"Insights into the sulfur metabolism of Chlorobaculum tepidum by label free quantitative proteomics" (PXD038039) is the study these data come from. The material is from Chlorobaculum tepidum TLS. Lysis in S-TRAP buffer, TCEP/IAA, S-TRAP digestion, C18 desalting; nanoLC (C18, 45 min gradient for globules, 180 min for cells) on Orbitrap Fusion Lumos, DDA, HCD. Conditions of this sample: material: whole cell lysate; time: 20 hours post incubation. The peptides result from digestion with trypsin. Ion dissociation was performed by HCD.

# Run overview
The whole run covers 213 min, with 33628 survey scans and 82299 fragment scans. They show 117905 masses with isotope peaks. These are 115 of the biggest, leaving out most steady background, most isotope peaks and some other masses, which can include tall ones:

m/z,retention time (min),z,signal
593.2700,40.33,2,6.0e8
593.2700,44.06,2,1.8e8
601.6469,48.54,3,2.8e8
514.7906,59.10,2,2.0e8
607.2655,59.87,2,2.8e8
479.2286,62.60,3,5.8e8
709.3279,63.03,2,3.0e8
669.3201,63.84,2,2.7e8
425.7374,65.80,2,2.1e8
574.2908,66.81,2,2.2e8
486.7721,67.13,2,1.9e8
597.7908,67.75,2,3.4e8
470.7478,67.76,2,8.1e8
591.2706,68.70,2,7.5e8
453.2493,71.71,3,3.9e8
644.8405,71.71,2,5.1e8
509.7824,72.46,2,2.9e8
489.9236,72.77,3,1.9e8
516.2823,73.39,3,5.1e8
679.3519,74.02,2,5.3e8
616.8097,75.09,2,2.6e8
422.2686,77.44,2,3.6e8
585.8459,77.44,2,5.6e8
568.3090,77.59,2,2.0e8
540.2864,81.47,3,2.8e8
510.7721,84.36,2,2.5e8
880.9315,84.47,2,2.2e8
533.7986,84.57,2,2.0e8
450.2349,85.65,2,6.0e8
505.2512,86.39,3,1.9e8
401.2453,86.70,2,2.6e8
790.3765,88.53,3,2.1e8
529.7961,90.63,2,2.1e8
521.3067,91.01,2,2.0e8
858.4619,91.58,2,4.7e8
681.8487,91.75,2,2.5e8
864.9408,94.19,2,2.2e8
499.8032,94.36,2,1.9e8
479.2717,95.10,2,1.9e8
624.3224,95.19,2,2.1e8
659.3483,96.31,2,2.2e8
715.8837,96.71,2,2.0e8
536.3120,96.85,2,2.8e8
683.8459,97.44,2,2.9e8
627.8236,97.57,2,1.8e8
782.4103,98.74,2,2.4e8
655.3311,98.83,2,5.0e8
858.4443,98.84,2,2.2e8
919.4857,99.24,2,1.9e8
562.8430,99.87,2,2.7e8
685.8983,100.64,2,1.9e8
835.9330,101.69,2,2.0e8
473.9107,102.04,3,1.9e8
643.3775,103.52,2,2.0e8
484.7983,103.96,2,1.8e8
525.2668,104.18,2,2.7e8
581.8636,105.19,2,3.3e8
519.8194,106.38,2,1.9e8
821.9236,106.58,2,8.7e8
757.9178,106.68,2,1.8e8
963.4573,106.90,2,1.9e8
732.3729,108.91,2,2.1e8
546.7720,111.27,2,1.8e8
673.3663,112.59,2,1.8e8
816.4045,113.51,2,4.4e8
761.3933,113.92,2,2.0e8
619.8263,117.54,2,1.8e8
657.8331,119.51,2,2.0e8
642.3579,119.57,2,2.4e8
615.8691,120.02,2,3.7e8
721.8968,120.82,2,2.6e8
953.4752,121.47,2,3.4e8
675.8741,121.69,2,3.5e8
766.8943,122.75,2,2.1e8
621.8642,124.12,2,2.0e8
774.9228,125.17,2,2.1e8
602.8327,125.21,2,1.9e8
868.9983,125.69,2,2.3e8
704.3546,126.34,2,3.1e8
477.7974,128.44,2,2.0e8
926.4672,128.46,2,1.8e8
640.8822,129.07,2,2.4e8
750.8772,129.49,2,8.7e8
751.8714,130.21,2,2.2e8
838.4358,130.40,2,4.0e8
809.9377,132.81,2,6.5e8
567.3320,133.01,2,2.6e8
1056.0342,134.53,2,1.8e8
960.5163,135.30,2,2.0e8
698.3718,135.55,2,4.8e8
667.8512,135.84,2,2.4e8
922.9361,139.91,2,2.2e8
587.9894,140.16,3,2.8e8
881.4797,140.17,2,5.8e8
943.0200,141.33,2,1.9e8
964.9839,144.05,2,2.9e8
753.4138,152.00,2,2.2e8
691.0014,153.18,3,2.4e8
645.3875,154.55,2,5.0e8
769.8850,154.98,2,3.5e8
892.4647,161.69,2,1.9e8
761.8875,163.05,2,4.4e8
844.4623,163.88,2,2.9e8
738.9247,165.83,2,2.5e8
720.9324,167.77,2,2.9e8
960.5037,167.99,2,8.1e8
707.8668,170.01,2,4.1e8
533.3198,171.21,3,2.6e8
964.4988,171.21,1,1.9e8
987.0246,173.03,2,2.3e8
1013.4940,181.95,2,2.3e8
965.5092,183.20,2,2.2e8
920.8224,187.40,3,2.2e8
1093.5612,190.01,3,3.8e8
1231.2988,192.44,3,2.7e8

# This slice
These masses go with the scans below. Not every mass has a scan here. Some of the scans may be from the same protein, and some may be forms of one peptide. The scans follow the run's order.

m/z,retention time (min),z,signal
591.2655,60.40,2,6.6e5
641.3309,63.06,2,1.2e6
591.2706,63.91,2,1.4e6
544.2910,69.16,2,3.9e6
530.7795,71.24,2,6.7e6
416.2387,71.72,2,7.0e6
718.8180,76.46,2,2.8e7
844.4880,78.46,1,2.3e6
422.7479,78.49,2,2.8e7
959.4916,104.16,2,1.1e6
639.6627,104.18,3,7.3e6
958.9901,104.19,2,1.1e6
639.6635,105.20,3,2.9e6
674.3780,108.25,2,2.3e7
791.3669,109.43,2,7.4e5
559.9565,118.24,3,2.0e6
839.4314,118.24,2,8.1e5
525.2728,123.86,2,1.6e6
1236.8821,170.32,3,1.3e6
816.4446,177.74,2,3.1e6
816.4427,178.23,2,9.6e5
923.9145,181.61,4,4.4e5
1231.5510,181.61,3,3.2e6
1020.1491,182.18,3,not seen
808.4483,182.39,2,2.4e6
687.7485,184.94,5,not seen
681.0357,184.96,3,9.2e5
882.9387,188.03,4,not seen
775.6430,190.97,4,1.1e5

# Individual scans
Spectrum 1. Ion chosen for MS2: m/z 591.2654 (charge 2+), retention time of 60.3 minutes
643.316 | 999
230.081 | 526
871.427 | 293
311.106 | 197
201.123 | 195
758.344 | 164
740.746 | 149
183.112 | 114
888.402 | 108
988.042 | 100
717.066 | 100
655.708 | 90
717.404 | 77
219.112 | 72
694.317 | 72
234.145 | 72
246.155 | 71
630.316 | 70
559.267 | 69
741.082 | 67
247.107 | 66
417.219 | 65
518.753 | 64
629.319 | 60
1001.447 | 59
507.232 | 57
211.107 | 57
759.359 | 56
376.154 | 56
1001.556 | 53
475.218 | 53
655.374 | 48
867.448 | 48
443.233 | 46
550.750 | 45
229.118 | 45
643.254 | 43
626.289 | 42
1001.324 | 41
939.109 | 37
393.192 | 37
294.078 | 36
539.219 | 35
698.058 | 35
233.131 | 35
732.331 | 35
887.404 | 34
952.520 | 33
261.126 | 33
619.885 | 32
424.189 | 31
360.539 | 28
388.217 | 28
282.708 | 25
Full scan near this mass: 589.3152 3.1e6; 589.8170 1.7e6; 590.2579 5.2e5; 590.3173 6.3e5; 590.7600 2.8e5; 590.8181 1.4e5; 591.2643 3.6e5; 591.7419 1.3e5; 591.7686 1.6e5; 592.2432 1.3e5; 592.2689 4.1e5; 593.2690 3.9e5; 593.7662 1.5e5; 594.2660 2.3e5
Match: YM(+15.99)LDPENQR
Estimated confidence: 99%
Protein: YecA family protein (CT1066, Q8KDI4)
Identified fragments: b2-CH4SO at 247.107, b2 at 311.106, int M(+15.99)LD at 376.154, y3 at 417.219, b3 at 424.189, b4-CH4SO at 475.218, b4 at 539.219, precursor-CH4SO^2+ at 559.267, y5-NH3 at 626.289, y5 at 643.316, y6 at 758.344, y7 at 871.427, y8-NH3 at 1001.447

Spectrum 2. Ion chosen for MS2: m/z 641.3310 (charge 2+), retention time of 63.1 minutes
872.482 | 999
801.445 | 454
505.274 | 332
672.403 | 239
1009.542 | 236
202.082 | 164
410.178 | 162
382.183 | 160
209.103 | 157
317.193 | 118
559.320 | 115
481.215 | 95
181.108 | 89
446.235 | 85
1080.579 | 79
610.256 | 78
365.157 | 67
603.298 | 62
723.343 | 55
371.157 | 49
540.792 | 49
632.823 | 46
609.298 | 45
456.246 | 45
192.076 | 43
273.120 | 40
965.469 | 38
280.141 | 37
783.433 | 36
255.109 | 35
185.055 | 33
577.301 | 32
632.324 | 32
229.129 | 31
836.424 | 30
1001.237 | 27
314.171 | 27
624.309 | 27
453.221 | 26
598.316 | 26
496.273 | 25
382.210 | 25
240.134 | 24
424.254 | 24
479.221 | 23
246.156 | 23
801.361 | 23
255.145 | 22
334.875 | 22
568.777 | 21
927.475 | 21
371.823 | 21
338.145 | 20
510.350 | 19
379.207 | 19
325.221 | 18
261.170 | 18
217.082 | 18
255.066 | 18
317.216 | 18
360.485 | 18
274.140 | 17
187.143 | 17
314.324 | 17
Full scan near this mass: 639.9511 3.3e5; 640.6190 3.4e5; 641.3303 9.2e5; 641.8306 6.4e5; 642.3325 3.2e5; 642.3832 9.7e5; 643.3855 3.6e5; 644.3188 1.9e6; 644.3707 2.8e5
Match: SNAHAELIEAAR
Estimated confidence: 99%
Protein: Transcriptional regulator (CT1002, Q8KDP3)
Identified fragments: int AH-CO at 181.108, b2-NH3 at 185.055, b2 at 202.082, int AH at 209.103, y2-NH3 at 229.129, y2 at 246.156, b3-H2O at 255.109, b3 at 273.120, int AHA at 280.141, int AEL at 314.171, y3 at 317.193, int HAE at 338.145, a4 at 382.183, b4 at 410.178, y4 at 446.235, a5 at 453.221, b5 at 481.215, y9-H2O^2+ at 496.273, y9^2+ at 505.274, y10^2+ at 540.792, y5 at 559.320, b6 at 610.256, precursor-H2O^2+ at 632.324, precursor-NH3^2+ at 632.823, y6 at 672.403, b7 at 723.343, y7-H2O at 783.433, y7 at 801.445, b8 at 836.424, y8 at 872.482, b9 at 965.469, y9 at 1009.542, y10 at 1080.579

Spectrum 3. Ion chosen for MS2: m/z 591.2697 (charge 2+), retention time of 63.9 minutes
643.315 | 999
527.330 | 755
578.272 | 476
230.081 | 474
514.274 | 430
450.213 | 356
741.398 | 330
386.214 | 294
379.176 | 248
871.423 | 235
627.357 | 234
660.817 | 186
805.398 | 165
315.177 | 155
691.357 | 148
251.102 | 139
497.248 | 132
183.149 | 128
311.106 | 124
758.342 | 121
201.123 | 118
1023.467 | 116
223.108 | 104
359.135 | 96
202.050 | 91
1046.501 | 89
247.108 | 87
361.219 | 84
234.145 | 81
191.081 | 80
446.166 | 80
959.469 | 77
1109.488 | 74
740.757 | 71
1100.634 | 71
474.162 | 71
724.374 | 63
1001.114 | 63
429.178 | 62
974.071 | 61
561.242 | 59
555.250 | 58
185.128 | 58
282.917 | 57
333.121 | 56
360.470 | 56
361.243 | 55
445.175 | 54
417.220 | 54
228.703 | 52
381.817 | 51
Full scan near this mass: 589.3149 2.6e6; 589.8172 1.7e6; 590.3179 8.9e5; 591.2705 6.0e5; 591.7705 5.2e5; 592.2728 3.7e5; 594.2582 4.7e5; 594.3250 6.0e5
The same precursor as scan 1, but 4 min later. The peaks in common include scan 1's b2, y3, y5, y6 and y7.
Match: YM(+15.99)LDPENQR
Estimated confidence: 85%
Alternative assignments: something else, probability 15%
Protein: YecA family protein (CT1066, Q8KDI4)
Identified fragments: b2-CH4SO at 247.108, b2 at 311.106, y3 at 417.220, y5 at 643.315, y6 at 758.342, y7 at 871.423

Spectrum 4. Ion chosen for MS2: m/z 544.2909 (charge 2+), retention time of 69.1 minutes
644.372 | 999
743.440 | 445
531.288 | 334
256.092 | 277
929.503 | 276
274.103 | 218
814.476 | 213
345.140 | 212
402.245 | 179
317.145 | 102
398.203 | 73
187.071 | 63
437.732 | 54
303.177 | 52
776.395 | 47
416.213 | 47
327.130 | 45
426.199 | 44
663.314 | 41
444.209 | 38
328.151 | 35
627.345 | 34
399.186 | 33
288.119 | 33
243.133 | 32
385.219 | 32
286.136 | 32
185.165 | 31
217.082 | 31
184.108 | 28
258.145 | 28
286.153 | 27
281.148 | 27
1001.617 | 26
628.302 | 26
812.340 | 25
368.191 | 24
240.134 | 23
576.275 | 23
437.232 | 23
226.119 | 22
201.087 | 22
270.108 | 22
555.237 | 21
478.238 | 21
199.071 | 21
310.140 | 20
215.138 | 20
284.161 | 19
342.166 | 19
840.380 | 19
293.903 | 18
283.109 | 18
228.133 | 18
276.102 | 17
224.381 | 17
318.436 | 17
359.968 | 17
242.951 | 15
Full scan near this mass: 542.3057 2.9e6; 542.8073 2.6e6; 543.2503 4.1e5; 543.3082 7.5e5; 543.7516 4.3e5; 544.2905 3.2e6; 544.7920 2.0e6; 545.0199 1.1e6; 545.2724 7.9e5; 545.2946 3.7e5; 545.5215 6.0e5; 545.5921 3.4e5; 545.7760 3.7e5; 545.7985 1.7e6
Match: GTDAVLEVQR
Estimated confidence: 99%
Protein: Transcriptional regulator (CT1002, Q8KDP3)
Identified fragments: int DA at 187.071, int TD-H2O at 199.071, int LE-CO at 215.138, int TD at 217.082, int VQ at 228.133, int LE at 243.133, b3-H2O at 256.092, int TDA-H2O at 270.108, b3 at 274.103, y2-NH3 at 286.153, int TDA at 288.119, y2 at 303.177, a4 at 317.145, b4-H2O at 327.130, b4 at 345.140, y3-NH3 at 385.219, y3 at 402.245, a5 at 416.213, b5-H2O at 426.199, b5 at 444.209, y4 at 531.288, y5-NH3 at 627.345, y5 at 644.372, y6 at 743.440, y7 at 814.476, y8 at 929.503

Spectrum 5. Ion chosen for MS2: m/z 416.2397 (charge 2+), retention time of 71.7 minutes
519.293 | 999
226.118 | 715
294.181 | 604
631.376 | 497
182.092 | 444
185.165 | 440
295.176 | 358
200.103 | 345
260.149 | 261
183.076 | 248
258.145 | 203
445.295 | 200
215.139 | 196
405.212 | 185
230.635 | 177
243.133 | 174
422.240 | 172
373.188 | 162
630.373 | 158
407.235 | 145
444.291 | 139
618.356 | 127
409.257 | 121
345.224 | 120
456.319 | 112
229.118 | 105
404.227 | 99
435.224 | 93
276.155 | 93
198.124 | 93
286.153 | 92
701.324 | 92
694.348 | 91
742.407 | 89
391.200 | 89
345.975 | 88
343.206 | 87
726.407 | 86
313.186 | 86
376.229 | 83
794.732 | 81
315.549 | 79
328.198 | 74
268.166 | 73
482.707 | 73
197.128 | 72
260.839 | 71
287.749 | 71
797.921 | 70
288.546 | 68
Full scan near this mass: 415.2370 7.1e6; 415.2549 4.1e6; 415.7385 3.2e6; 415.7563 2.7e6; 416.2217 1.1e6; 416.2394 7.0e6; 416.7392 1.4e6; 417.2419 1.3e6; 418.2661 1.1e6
Match: QAIPQFK
Estimated confidence: 95%
Protein: Transcriptional regulator (CT1002, Q8KDP3)
Identified fragments: b2-H2O at 182.092, b2-NH3 at 183.076, int PQ-CO at 198.124, b2 at 200.103, int PQ at 226.118, y4^2+ at 260.149, y2 at 294.181, b3-H2O at 295.176, b3 at 313.186, int PQF at 373.188, y3-H2O at 404.227, y3-NH3 at 405.212, precursor-H2O^2+ at 407.235, y3 at 422.240, y4 at 519.293

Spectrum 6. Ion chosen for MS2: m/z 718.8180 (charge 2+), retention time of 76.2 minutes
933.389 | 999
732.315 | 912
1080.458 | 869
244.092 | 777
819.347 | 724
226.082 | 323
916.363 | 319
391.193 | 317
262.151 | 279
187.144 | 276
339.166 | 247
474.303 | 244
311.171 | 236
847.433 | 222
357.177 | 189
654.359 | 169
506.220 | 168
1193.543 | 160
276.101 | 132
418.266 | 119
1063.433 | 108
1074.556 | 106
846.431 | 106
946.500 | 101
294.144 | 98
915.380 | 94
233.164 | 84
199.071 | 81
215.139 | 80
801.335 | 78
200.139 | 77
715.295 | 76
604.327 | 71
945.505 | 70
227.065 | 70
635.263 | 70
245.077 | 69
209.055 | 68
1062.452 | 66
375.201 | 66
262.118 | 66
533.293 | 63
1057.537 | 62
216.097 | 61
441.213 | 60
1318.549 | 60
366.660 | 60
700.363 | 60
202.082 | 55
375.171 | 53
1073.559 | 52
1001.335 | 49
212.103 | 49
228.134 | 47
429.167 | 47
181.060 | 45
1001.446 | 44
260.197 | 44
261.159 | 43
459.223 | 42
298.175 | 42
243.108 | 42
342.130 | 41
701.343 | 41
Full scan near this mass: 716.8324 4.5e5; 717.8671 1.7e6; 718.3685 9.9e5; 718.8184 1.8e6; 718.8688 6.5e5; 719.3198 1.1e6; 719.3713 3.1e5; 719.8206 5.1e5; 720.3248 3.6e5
Match: ENLFNSPEDESR
Estimated confidence: 99%
Protein: YecA family protein (CT1066, Q8KDI4)
Identified fragments: int NL-CO at 200.139, int NS at 202.082, a2 at 216.097, b2-H2O at 226.082, b2-NH3 at 227.065, int NL at 228.134, int LF-CO at 233.164, b2 at 244.092, int ED at 245.077, int LF at 261.159, int FN at 262.118, y2 at 262.151, b3-H2O at 339.166, int PED at 342.130, b3 at 357.177, y6^2+ at 366.660, int NLF at 375.201, y3 at 391.193, y4 at 506.220, y5 at 635.263, y6-NH3 at 715.295, y6 at 732.315, y7-H2O at 801.335, y7 at 819.347, y8-H2O at 915.380, y8-NH3 at 916.363, y8 at 933.389, y9-H2O at 1062.452, y9-NH3 at 1063.433, y9 at 1080.458, y10 at 1193.543
Probable co-eluting peptide: TLM(+15.99)QVNQADSALK (2+), giving b2 at 215.139, y2 at 260.197, y4 at 418.266, y5 at 533.293, y6 at 604.327, y8 at 846.431, y9 at 945.505, y10 at 1073.559

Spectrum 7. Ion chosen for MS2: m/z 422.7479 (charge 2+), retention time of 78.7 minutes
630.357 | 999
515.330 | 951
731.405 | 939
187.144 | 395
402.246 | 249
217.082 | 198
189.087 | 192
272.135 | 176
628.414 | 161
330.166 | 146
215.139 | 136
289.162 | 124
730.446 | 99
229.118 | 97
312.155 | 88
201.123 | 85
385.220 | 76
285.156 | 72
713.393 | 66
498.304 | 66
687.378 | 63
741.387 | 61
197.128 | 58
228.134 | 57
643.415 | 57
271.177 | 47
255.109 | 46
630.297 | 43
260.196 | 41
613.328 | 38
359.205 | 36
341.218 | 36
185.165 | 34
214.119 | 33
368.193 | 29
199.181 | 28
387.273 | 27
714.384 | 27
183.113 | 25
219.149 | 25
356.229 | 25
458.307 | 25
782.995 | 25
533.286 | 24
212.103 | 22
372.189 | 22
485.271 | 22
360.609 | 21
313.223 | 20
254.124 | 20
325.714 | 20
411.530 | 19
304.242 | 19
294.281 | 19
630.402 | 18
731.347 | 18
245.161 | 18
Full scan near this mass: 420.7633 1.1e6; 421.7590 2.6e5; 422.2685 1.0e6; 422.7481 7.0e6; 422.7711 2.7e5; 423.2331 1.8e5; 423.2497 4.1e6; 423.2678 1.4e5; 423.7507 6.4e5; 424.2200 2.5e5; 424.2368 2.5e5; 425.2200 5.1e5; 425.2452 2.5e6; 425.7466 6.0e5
Match: ITDLLNR
Estimated confidence: 99%
Protein: YecA family protein (CT1066, Q8KDI4)
Identified fragments: a2 at 187.144, int TD-CO at 189.087, b2-H2O at 197.128, int DL-CO at 201.123, b2 at 215.139, int TD at 217.082, int LN at 228.134, int DL at 229.118, y2-NH3 at 272.135, y2 at 289.162, b3-H2O at 312.155, b3 at 330.166, int LLN at 341.218, y3-NH3 at 385.220, y3 at 402.246, y4-NH3 at 498.304, y4 at 515.330, y5-NH3 at 613.328, y5 at 630.357, y6-H2O at 713.393, y6-NH3 at 714.384, y6 at 731.405

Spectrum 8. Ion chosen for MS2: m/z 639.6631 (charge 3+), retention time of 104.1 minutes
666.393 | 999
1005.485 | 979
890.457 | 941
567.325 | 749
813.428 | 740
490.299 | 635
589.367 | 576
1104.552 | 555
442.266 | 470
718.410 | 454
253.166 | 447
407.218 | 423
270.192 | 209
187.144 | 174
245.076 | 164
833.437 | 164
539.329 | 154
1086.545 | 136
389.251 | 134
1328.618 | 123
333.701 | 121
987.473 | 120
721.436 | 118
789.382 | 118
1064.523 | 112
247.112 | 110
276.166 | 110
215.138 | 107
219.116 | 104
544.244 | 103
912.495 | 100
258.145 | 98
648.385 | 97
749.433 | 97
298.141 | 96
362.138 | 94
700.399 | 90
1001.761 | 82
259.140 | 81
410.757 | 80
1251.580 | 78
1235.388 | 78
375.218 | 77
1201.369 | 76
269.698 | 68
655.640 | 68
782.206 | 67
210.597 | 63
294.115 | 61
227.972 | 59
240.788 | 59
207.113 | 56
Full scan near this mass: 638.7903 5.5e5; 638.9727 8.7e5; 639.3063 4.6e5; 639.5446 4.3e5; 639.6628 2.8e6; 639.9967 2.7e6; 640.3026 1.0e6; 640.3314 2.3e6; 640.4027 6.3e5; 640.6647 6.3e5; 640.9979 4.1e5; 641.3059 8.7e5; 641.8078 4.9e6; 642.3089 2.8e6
Match: LRPAEVM(+15.99)VDGDEVTLTR
Estimated confidence: 99%
Protein: Diaminopimelate decarboxylase (lysA, Q8KCP2)
Identified fragments: int TL-CO at 187.144, int TL at 215.138, int VM(+15.99)-CO at 219.116, int DE at 245.076, int VM(+15.99) at 247.112, b2-NH3 at 253.166, y2-NH3 at 259.140, b2 at 270.192, y2 at 276.166, int PAE at 298.141, b6^2+ at 333.701, int M(+15.99)VD at 362.138, y3 at 389.251, b7^2+ at 407.218, y4 at 490.299, a5 at 539.329, int PAEVM(+15.99) at 544.244, b5 at 567.325, y5 at 589.367, b6-H2O at 648.385, b6 at 666.393, y6-H2O at 700.399, y6 at 718.410, b7-CH4SO at 749.433, b7 at 813.428, y7 at 833.437, y8 at 890.457, b8 at 912.495, y9-H2O at 987.473, y9 at 1005.485, y10-H2O at 1086.545, y10 at 1104.552, y11 at 1251.580, b12 at 1328.618

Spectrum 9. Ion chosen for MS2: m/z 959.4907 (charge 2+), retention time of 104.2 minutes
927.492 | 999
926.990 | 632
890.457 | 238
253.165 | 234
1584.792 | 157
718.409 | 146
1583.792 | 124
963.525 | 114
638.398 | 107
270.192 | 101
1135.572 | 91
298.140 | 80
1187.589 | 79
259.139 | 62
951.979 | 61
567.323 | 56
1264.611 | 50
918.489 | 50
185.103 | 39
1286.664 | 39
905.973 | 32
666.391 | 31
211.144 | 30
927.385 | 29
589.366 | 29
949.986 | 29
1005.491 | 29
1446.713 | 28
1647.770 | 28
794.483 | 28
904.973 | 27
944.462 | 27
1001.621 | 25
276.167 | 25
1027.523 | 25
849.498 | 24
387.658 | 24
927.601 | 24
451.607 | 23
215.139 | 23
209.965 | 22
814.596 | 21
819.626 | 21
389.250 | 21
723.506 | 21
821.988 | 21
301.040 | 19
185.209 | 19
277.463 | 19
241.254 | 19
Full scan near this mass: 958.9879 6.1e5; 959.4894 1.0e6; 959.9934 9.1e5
Match: LRPAEVM(+15.99)VDGDEVTLTR at M+1
Estimated confidence: 99%
Protein: Diaminopimelate decarboxylase (lysA, Q8KCP2)
Identified fragments: b2-NH3 at 253.165, y2-NH3 at 259.139, b2 at 270.192, y2 at 276.167, int PAE at 298.140, y3 at 389.250, b5 at 567.323, y5 at 589.366, a6 at 638.398, b6 at 666.391, y6 at 718.409, y8 at 890.457, precursor-CH4SO^2+ at 926.990, precursor-CH4SO^2+ isotope at 927.492, precursor-H2O^2+ at 949.986, b9-CH4SO at 963.525, y9 at 1005.491, b9 at 1027.523, b11-CH4SO at 1135.572, y11-CH4SO at 1187.589, b12-CH4SO at 1264.611, y12-CH4SO at 1286.664, y15-CH4SO at 1583.792, y15-CH4SO isotope at 1584.792

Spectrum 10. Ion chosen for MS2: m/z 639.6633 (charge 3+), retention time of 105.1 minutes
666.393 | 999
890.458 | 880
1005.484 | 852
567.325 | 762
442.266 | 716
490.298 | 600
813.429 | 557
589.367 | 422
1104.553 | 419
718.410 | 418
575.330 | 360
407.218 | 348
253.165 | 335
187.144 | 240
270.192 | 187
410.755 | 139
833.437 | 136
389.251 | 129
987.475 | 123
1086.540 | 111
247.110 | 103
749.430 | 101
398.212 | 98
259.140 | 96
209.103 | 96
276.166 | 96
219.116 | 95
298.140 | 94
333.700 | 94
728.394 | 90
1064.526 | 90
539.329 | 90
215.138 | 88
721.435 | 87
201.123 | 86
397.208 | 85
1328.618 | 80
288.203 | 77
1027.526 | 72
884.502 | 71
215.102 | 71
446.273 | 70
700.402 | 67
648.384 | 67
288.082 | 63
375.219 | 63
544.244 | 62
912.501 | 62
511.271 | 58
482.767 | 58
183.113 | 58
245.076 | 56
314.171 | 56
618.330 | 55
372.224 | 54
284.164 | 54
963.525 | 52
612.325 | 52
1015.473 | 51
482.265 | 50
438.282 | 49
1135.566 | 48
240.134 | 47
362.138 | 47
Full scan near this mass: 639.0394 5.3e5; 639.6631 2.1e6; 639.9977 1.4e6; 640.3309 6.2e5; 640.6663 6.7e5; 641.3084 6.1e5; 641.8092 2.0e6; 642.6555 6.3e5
Same precursor as scan 8. The peaks in common include scan 8's y3, y4, y5, y6, y7, y8, y9 and y10.
Match: LRPAEVM(+15.99)VDGDEVTLTR
Estimated confidence: 99%
Protein: Diaminopimelate decarboxylase (lysA, Q8KCP2)
Identified fragments: int VT-H2O at 183.113, int TL-CO at 187.144, int VT at 201.123, int VD at 215.102, int TL at 215.138, int VM(+15.99)-CO at 219.116, int DE at 245.076, int VM(+15.99) at 247.110, b2-NH3 at 253.165, y2-NH3 at 259.140, b2 at 270.192, y2 at 276.166, b5^2+ at 284.164, int DGD at 288.082, int PAE at 298.140, b6^2+ at 333.700, int M(+15.99)VD at 362.138, y3-NH3 at 372.224, y3 at 389.251, int PAEV at 397.208, b7-H2O^2+ at 398.212, b7^2+ at 407.218, b4 at 438.282, y4 at 490.298, a5 at 539.329, int PAEVM(+15.99) at 544.244, b5 at 567.325, y5 at 589.367, precursor-CH4SO^3+ at 618.330, b6-H2O at 648.384, b6 at 666.393, y6-H2O at 700.402, y6 at 718.410, b7-CH4SO at 749.430, b7 at 813.429, y7 at 833.437, a8 at 884.502, y8 at 890.458, b8 at 912.501, b9-CH4SO at 963.525, y9-H2O at 987.475, y9 at 1005.484, b9 at 1027.526, y10-H2O at 1086.540, y10 at 1104.553, b12 at 1328.618

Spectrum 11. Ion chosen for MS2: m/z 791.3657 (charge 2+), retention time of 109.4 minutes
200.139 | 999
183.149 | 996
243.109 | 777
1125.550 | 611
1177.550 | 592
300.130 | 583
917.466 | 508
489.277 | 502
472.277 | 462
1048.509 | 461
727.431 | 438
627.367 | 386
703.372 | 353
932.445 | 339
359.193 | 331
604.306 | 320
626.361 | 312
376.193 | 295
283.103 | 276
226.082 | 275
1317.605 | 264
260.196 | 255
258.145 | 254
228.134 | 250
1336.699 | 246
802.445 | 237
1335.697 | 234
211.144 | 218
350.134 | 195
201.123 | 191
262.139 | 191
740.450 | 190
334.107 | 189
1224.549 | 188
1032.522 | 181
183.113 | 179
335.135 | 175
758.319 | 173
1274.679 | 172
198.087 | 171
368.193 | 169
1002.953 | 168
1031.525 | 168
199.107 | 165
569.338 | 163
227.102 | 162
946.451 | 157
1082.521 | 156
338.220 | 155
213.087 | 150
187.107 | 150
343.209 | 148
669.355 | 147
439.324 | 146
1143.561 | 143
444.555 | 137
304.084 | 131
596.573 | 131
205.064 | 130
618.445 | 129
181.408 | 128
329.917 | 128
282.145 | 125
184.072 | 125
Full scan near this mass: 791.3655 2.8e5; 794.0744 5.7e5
Match: SIGM(+15.99)EMDVVDISNR
Estimated confidence: 99%
Protein: Transcriptional regulator (CT1002, Q8KDP3)
Identified fragments: b2-H2O at 183.113, b2 at 201.123, b3 at 258.145, int GM(+15.99)E at 334.107, y3 at 376.193, y4 at 489.277, y5 at 604.306, y6 at 703.372, y7 at 802.445, y8 at 917.466, y9 at 1048.509, y10 at 1177.550, y12-CH4SO at 1317.605

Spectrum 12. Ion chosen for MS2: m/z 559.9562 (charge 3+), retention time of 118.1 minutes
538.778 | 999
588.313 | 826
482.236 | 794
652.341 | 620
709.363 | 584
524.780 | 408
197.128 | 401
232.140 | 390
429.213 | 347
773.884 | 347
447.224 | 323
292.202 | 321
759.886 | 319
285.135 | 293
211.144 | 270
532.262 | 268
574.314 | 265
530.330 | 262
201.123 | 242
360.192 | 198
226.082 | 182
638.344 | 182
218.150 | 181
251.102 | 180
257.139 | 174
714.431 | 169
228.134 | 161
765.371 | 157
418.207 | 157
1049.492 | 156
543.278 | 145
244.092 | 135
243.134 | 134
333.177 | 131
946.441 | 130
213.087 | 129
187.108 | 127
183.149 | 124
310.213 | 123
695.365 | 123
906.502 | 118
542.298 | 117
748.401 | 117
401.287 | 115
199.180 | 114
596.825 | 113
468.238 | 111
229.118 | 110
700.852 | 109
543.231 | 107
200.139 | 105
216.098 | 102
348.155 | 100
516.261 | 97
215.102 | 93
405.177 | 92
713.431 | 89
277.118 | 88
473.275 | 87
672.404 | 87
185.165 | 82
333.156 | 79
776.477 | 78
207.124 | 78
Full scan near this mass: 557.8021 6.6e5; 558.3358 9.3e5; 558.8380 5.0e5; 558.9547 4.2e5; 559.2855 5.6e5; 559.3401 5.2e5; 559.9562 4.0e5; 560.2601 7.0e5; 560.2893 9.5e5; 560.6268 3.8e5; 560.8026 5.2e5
Match: RRETYEQLVQNEL
Estimated confidence: 99%
Protein: Diaminopimelate decarboxylase (lysA, Q8KCP2)
Identified fragments: y2-H2O at 243.134, b6^2+ at 418.207, b7^2+ at 482.236, b8^2+ at 538.778, b9^2+ at 588.313, b10^2+ at 652.341, b11-NH3^2+ at 700.852, b11^2+ at 709.363, b12-NH3^2+ at 765.371, b12^2+ at 773.884, b7-NH3 at 946.441

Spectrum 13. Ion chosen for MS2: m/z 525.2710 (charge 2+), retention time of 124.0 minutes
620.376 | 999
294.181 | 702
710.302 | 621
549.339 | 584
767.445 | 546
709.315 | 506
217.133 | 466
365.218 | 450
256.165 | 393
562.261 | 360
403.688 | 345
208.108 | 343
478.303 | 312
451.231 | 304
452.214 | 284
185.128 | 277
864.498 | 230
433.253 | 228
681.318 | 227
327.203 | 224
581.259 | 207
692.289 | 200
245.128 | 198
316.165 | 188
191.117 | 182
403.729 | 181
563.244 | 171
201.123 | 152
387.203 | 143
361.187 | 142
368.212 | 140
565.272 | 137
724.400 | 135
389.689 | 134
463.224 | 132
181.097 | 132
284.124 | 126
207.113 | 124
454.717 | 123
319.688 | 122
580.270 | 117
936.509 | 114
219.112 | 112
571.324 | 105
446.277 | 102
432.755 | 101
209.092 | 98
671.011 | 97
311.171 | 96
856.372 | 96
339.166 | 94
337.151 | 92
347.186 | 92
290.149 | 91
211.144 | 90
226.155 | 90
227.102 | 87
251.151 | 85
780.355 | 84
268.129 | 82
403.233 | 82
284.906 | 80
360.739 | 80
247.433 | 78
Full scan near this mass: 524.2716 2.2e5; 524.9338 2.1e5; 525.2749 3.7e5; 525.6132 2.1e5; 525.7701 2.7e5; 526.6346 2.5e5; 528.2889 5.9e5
Match: not identified

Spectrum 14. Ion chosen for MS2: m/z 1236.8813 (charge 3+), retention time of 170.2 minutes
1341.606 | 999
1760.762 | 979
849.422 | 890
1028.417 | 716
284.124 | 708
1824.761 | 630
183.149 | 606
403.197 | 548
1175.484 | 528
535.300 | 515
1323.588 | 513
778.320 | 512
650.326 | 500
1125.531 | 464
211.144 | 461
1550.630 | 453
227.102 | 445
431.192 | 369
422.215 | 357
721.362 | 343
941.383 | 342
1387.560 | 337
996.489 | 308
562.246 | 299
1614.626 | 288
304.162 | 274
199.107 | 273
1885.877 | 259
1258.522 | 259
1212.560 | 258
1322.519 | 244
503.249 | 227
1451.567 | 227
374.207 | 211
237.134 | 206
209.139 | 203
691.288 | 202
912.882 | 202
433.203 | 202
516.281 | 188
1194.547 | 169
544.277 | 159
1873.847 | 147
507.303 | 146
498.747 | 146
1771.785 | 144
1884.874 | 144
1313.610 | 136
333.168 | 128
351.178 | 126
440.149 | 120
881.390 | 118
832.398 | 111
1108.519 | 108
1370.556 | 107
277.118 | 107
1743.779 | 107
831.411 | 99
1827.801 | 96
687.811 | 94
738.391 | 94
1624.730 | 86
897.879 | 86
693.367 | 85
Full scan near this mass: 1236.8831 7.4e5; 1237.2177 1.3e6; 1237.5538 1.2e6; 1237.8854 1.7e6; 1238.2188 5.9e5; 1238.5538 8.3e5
Match: HVNAIDAQFESEPEGFLPIYEM(+15.99)FSYSEEEER
Estimated confidence: 99%
Protein: YecA family protein (CT1066, Q8KDI4)
Identified fragments: int LP-CO at 183.149, int EP-CO at 199.107, a2 at 209.139, int LP at 211.144, int EP at 227.102, b2 at 237.134, int FE at 277.118, int PEG at 284.124, y2 at 304.162, b3-H2O at 333.168, b3 at 351.178, int PIY at 374.207, b4 at 422.215, int PEGF at 431.192, y3 at 433.203, int YEM(+15.99) at 440.149, b9^2+ at 498.747, int PIYE at 503.249, a5 at 507.303, b5 at 535.300, int PEGFL at 544.277, y4 at 562.246, b6 at 650.326, y5 at 691.288, a7 at 693.367, b7 at 721.362, y6 at 778.320, b8-H2O at 831.411, b8-NH3 at 832.398, b8 at 849.422, y14^2+ at 912.882, y7 at 941.383, b9 at 996.489, y8 at 1028.417, b10 at 1125.531, y9 at 1175.484, b11-H2O at 1194.547, b11 at 1212.560, y10-CH4SO at 1258.522, a12 at 1313.610, y10 at 1322.519, b12-H2O at 1323.588, b12 at 1341.606, y11-CH4SO at 1387.560, y11 at 1451.567, y12-CH4SO at 1550.630, y12 at 1614.626, b15 at 1624.730, y14-CH4SO at 1760.762, b16 at 1771.785, y14 at 1824.761, y15-CH4SO at 1873.847, b17 at 1884.874, b17 isotope at 1885.877

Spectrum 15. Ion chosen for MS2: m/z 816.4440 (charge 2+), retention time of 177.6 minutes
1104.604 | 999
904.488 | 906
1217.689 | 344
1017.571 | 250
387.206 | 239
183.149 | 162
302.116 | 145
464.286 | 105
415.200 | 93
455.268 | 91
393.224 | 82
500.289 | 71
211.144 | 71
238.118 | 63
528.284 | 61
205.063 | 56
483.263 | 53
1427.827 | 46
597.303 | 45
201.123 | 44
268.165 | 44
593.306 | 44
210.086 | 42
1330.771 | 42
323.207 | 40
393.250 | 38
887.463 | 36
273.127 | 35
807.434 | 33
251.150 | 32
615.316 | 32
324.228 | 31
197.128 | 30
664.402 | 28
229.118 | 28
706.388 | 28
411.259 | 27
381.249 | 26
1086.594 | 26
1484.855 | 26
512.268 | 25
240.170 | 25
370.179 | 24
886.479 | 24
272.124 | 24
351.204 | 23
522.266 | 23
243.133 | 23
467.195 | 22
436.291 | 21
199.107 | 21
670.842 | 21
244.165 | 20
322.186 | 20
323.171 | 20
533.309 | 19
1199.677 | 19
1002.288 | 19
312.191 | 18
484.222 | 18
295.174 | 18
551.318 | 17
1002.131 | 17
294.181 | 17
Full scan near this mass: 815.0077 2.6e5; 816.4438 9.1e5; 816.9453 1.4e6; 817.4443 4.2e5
Match: M(+15.99)GPLLSLPTLAEAFR
Estimated confidence: 99%
Protein: Transcriptional regulator (CT1002, Q8KDP3)
Identified fragments: int PL-CO at 183.149, int PT at 199.107, int LS at 201.123, b2 at 205.063, int PL at 211.144, b3-CH4SO at 238.118, int GPL at 268.165, int AEA at 272.124, int LPT-H2O at 294.181, b3 at 302.116, int LPT at 312.191, y2 at 322.186, int PLL at 324.228, b4-CH4SO at 351.204, int GPLL at 381.249, a4 at 387.206, y3 at 393.224, int PLLS at 411.259, b4 at 415.200, b5-CH4SO at 464.286, y9-H2O^2+ at 500.289, int PTLAE at 512.268, y4 at 522.266, b5 at 528.284, b6-CH4SO at 551.318, y5 at 593.306, b6-H2O at 597.303, b6 at 615.316, b7-CH4SO at 664.402, y6 at 706.388, y7 at 807.434, y8-H2O at 886.479, y8-NH3 at 887.463, y8 at 904.488, y9 at 1017.571, y10-H2O at 1086.594, y10 at 1104.604, y11-H2O at 1199.677, y11 at 1217.689, y12 at 1330.771, y13 at 1427.827, y14 at 1484.855

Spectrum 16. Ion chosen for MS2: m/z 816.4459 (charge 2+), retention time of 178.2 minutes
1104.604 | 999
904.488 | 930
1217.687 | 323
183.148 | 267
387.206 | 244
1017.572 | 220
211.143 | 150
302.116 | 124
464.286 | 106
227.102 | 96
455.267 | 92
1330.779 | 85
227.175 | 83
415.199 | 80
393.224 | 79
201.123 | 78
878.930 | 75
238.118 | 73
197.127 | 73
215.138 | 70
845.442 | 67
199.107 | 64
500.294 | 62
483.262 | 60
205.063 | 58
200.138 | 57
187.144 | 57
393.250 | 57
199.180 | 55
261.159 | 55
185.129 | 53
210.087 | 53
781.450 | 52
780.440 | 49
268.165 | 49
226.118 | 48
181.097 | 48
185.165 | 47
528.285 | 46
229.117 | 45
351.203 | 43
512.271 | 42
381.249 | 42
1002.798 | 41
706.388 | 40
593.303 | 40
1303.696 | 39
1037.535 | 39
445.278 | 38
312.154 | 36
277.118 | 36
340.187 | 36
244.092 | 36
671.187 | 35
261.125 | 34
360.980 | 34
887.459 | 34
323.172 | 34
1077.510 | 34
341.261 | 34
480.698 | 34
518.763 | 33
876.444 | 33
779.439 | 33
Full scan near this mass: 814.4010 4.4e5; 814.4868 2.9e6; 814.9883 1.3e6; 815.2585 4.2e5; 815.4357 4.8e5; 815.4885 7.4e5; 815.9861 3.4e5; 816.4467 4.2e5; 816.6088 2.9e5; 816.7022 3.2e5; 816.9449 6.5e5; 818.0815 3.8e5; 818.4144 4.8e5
The same precursor as scan 15. Shared peaks include that scan's y3, y5, y6, y8, y9, y10, y11 and y12.
Match: M(+15.99)GPLLSLPTLAEAFR
Estimated confidence: 99%
Protein: Transcriptional regulator (CT1002, Q8KDP3)
Identified fragments: int PT-H2O at 181.097, int PL-CO at 183.148, int LA at 185.129, int TL-CO at 187.144, int TL-H2O at 197.127, int PT at 199.107, int LL-CO at 199.180, int LS at 201.123, b2 at 205.063, int PL at 211.143, int TL at 215.138, int LL at 227.175, b3-CH4SO at 238.118, int GPL at 268.165, b3 at 302.116, b4-CH4SO at 351.203, int GPLL at 381.249, a4 at 387.206, y3 at 393.224, b4 at 415.199, b5-CH4SO at 464.286, int PTLAE at 512.271, b5 at 528.285, y5 at 593.303, y6 at 706.388, y8-NH3 at 887.459, y8 at 904.488, y9 at 1017.572, y10 at 1104.604, y11 at 1217.687, y12 at 1330.779

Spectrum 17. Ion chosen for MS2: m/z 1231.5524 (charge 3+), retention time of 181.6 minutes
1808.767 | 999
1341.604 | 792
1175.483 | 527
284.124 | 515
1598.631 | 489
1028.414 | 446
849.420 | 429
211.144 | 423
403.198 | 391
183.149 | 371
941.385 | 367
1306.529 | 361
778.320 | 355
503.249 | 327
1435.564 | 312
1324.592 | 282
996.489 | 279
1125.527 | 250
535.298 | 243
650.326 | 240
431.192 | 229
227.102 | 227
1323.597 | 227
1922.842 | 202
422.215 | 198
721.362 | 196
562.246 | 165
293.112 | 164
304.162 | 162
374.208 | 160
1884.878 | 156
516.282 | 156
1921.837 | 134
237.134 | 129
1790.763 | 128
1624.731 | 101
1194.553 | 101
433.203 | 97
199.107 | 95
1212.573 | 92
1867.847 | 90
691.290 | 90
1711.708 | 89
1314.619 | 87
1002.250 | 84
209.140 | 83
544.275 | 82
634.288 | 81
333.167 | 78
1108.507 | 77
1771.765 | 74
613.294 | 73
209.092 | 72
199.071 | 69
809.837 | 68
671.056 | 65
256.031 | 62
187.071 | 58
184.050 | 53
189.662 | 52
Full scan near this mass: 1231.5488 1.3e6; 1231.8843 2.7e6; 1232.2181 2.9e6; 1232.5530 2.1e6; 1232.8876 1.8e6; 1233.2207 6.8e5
Compared with scan 14, the neutral mass is about 15.99 Da lighter. Recurring here: that scan's y2, y3, y4, y5, y6, y7, y8 and y9. Moved by the same mass: that scan's y10 to 1306.529, y11 to 1435.564, y12 to 1598.631, y14 to 1808.767.
Match: HVNAIDAQFESEPEGFLPIYEMFSYSEEEER
Estimated confidence: 99%
Protein: YecA family protein (CT1066, Q8KDI4)
Identified fragments: int LP-CO at 183.149, int DA at 187.071, int EP-CO at 199.107, int EP-H2O at 209.092, a2 at 209.140, int LP at 211.144, int EP at 227.102, b2 at 237.134, int PEG at 284.124, int YE at 293.112, y2 at 304.162, b3-H2O at 333.167, int PIY at 374.208, b4 at 422.215, int PEGF at 431.192, y3 at 433.203, int PIYE at 503.249, b5 at 535.298, int PEGFL at 544.275, y4 at 562.246, int PIYEM at 634.288, b6 at 650.326, y5 at 691.290, b7 at 721.362, y6 at 778.320, b8 at 849.420, y7 at 941.385, b9 at 996.489, y8 at 1028.414, b10-NH3 at 1108.507, b10 at 1125.527, y9 at 1175.483, b11-H2O at 1194.553, b11 at 1212.573, y10 at 1306.529, b12-H2O at 1323.597, b12-H2O isotope at 1324.592, b12 at 1341.604, y11 at 1435.564, y12 at 1598.631, b15 at 1624.731, y13 at 1711.708, y14-H2O at 1790.763, y14 at 1808.767, b17-NH3 at 1867.847, b17 at 1884.878, y15 at 1921.837, y15 isotope at 1922.842

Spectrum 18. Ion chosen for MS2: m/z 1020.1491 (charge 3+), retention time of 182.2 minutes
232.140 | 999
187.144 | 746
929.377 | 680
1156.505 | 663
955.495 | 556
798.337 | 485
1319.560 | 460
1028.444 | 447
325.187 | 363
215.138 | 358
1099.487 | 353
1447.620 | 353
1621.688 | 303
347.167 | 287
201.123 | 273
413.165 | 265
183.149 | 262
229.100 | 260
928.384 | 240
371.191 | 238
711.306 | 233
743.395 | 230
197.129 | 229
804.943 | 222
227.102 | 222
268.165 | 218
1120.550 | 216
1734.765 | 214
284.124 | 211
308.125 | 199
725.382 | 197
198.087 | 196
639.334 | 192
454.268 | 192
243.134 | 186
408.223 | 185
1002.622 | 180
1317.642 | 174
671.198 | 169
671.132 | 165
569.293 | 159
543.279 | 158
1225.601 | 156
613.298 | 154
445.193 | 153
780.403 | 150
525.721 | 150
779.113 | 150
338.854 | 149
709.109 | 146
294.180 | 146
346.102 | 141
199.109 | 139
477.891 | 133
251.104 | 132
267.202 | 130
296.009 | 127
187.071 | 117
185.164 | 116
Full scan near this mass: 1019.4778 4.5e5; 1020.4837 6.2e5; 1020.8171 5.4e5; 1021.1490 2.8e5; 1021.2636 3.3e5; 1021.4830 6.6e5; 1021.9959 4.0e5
Match: TIDDAPEGELLAVLSSGAYGAVMSSNYN(+0.98)GR
Estimated confidence: 98%
Protein: Diaminopimelate decarboxylase (lysA, Q8KCP2)
Identified fragments: int DA at 187.071, a2 at 187.144, b2-H2O at 197.129, int PE-CO at 199.109, int LS at 201.123, b2 at 215.138, int PE at 227.102, y2 at 232.140, int EL at 243.134, int DAP at 284.124, y3 at 347.167, int DAPE at 413.165, b4 at 445.193, int PEGELL at 639.334, y6 at 711.306, y7 at 798.337, b9 at 928.384, y8 at 929.377, y9 at 1028.444, y10 at 1099.487, y11 at 1156.505, b12 at 1225.601, y12 at 1319.560, y14 at 1447.620, y16 at 1621.688, y17 at 1734.765

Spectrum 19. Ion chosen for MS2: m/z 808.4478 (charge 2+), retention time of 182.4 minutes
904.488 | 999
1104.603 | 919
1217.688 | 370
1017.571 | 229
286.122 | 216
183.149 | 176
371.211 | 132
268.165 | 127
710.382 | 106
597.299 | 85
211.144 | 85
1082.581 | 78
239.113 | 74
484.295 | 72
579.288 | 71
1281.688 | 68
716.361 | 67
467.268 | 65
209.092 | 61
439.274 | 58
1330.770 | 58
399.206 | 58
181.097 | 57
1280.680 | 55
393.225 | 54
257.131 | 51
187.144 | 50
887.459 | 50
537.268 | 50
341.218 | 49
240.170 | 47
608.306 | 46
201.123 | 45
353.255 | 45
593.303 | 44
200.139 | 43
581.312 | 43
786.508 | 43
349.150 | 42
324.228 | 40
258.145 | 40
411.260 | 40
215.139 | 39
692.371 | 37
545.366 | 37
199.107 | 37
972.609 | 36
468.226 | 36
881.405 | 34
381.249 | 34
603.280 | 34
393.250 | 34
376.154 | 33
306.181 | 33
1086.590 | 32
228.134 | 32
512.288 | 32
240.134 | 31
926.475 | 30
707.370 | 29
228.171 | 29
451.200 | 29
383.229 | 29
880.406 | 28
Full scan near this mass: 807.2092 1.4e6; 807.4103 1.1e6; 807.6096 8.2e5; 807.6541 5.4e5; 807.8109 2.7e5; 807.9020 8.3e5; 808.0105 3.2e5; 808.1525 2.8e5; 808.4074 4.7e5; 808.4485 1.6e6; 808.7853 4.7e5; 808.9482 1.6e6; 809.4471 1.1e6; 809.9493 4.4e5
Relative to scan 15, the neutral mass is about 15.99 Da lighter. Recurring here: that scan's y3, y5, y8, y9, y10, y11 and y12. Moved by the same mass: that scan's b3 to 286.122, b4 to 399.206, b5 to 512.288.
Match: MGPLLSLPTLAEAFR
Estimated confidence: 99%
Protein: Transcriptional regulator (CT1002, Q8KDP3)
Identified fragments: int PT-H2O at 181.097, int PL-CO at 183.149, int TL-CO at 187.144, int PT at 199.107, int LS at 201.123, int PL at 211.144, int TL at 215.139, int GPL at 268.165, b3 at 286.122, int PLL at 324.228, a4 at 371.211, int GPLL at 381.249, int PTLA at 383.229, y3 at 393.225, b4 at 399.206, int PLLS at 411.260, a5 at 484.295, b5 at 512.288, b6-H2O at 581.312, y5 at 593.303, y8-NH3 at 887.459, y8 at 904.488, y9 at 1017.571, y10-H2O at 1086.590, y10 at 1104.603, y11 at 1217.688, y12 at 1330.770

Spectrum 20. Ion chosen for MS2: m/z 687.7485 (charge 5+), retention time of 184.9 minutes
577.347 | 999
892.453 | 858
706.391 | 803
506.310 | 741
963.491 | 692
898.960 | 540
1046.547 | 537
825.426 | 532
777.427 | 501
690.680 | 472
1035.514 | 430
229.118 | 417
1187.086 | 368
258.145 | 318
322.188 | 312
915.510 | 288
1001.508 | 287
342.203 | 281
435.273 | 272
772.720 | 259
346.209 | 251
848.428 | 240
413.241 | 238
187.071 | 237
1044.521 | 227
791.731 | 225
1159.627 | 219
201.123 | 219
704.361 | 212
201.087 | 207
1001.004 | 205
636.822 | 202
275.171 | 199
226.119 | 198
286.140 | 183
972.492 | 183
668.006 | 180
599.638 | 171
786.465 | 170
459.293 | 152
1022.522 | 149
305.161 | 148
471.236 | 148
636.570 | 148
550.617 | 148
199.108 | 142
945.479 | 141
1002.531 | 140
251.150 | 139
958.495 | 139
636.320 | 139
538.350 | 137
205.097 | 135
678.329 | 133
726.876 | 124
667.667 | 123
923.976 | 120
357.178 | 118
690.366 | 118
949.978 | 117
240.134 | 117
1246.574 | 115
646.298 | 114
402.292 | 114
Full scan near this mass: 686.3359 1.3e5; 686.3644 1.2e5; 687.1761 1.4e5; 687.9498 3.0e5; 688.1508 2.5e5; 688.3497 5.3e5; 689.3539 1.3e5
Match: unassigned

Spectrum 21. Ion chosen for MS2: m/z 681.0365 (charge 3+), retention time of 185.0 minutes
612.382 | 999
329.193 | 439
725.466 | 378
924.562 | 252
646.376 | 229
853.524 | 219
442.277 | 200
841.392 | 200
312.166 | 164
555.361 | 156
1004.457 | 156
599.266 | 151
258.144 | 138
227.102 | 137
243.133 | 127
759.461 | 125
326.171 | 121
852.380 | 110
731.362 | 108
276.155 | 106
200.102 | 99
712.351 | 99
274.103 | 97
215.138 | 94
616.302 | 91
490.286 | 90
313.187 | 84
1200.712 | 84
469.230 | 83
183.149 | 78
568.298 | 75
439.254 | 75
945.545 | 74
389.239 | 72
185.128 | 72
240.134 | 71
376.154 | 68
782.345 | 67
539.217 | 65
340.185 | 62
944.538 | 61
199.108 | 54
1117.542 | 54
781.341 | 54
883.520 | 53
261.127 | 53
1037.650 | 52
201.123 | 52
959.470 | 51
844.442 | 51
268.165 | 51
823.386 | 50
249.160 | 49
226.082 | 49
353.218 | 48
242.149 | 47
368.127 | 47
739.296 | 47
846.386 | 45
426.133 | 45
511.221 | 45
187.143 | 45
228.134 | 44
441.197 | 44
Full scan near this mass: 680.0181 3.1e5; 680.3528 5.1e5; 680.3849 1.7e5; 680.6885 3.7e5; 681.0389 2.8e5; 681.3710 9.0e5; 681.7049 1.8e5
Match: SADPEVLEYIAQLGLLPGR
Estimated confidence: 99%
Protein: Transcriptional regulator MntR (CT1737, Q8KBP8)
Identified fragments: int IA at 185.128, int PE-CO at 199.108, int AQ at 200.102, int LE-CO at 215.138, int PE at 227.102, int QL at 242.149, int LE at 243.133, int LPG at 268.165, b3 at 274.103, y3-NH3 at 312.166, int IAQ at 313.187, int PEV at 326.171, y3 at 329.193, int PEVL at 439.254, int DPEV at 441.197, y4 at 442.277, y5 at 555.361, int PEVLE at 568.298, b6 at 599.266, y6 at 612.382, b7 at 712.351, y7 at 725.466, int PEVLEY at 731.362, b8-H2O at 823.386, b8 at 841.392, y8 at 853.524, y9 at 924.562, b9 at 1004.457, y10 at 1037.650, b10 at 1117.542, y11 at 1200.712
Probable co-eluting peptide: LM(+15.99)DYIEALENALGVTIEK (3+), giving b2 at 261.127, y2 at 276.155, b3 at 376.154, y3 at 389.239, y4 at 490.286, b4 at 539.217, y6 at 646.376, y7 at 759.461, b6 at 781.341, b7 at 852.380, y9 at 944.538

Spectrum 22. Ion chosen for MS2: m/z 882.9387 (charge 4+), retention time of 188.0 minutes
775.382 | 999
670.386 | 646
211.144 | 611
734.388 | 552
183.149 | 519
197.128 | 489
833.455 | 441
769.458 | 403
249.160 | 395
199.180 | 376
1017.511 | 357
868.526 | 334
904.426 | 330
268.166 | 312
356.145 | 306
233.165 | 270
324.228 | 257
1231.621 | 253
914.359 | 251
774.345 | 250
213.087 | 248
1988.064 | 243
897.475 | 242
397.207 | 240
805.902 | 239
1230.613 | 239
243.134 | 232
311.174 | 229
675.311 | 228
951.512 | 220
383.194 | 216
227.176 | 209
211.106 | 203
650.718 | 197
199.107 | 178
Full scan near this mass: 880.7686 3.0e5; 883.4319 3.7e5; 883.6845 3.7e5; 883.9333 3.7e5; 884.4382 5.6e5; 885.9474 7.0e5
Match: not identified

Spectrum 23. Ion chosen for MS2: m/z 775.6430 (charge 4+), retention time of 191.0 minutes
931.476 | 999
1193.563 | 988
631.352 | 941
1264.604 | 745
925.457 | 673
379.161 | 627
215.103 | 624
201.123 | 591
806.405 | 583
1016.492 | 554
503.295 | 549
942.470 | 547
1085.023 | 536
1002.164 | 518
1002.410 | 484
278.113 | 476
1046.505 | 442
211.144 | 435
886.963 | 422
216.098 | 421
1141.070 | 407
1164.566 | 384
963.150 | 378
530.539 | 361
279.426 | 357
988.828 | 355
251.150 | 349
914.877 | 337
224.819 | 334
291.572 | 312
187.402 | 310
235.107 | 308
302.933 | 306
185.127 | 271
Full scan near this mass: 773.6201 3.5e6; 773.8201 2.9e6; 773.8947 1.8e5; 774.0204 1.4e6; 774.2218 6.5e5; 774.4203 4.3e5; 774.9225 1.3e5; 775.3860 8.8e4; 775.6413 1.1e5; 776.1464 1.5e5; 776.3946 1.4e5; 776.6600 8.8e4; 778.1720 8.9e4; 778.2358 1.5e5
Match: unidentified

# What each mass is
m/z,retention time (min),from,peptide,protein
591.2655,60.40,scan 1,YM(+15.99)LDPENQR,YecA family protein (Q8KDI4)
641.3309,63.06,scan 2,SNAHAELIEAAR,Transcriptional regulator (Q8KDP3)
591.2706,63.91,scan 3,YM(+15.99)LDPENQR,YecA family protein (Q8KDI4)
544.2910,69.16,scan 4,GTDAVLEVQR,Transcriptional regulator (Q8KDP3)
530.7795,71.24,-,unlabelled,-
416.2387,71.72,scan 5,QAIPQFK,Transcriptional regulator (Q8KDP3)
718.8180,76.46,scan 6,ENLFNSPEDESR,YecA family protein (Q8KDI4)
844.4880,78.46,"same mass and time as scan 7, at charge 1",ITDLLNR,YecA family protein (Q8KDI4)
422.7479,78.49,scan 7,ITDLLNR,YecA family protein (Q8KDI4)
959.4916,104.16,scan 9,LRPAEVM(+15.99)VDGDEVTLTR at M+1,lysA
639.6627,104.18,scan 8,LRPAEVM(+15.99)VDGDEVTLTR,lysA
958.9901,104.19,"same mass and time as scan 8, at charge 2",LRPAEVM(+15.99)VDGDEVTLTR,lysA
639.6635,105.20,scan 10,LRPAEVM(+15.99)VDGDEVTLTR,lysA
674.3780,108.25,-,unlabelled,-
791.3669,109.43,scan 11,SIGM(+15.99)EMDVVDISNR,Transcriptional regulator (Q8KDP3)
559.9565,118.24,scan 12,RRETYEQLVQNEL,lysA
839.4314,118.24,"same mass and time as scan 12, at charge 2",RRETYEQLVQNEL,lysA
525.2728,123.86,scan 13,unlabelled,-
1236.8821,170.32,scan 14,HVNAIDAQFESEPEGFLPIYEM(+15.99)FSYSEEEER,YecA family protein (Q8KDI4)
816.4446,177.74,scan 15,M(+15.99)GPLLSLPTLAEAFR,Transcriptional regulator (Q8KDP3)
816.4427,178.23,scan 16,M(+15.99)GPLLSLPTLAEAFR,Transcriptional regulator (Q8KDP3)
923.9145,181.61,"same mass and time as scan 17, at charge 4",HVNAIDAQFESEPEGFLPIYEMFSYSEEEER,YecA family protein (Q8KDI4)
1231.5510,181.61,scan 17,HVNAIDAQFESEPEGFLPIYEMFSYSEEEER,YecA family protein (Q8KDI4)
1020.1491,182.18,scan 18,TIDDAPEGELLAVLSSGAYGAVMSSNYN(+0.98)GR,lysA
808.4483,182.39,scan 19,MGPLLSLPTLAEAFR,Transcriptional regulator (Q8KDP3)
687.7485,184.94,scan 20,unlabelled,-
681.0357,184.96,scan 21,SADPEVLEYIAQLGLLPGR,Transcriptional regulator MntR (Q8KBP8)
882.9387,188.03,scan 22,unlabelled,-
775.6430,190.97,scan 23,unlabelled,-

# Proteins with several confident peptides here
- Scans 1, 3, 6, 7, 14 and 17: 4 peptides of YecA family protein (CT1066, Q8KDI4). These scans cover residues 61-119 of its 203 residues.
- Scans 2, 4, 5, 11, 15, 16 and 19: 5 peptides of Transcriptional regulator (CT1002, Q8KDP3). These scans cover residues 12-23 and 57-102 of its 171 residues.
- Scans 8, 9, 10, 12 and 18: 3 peptides of Diaminopimelate decarboxylase (lysA, Q8KCP2). These scans cover residues 357-416 of its 416 residues.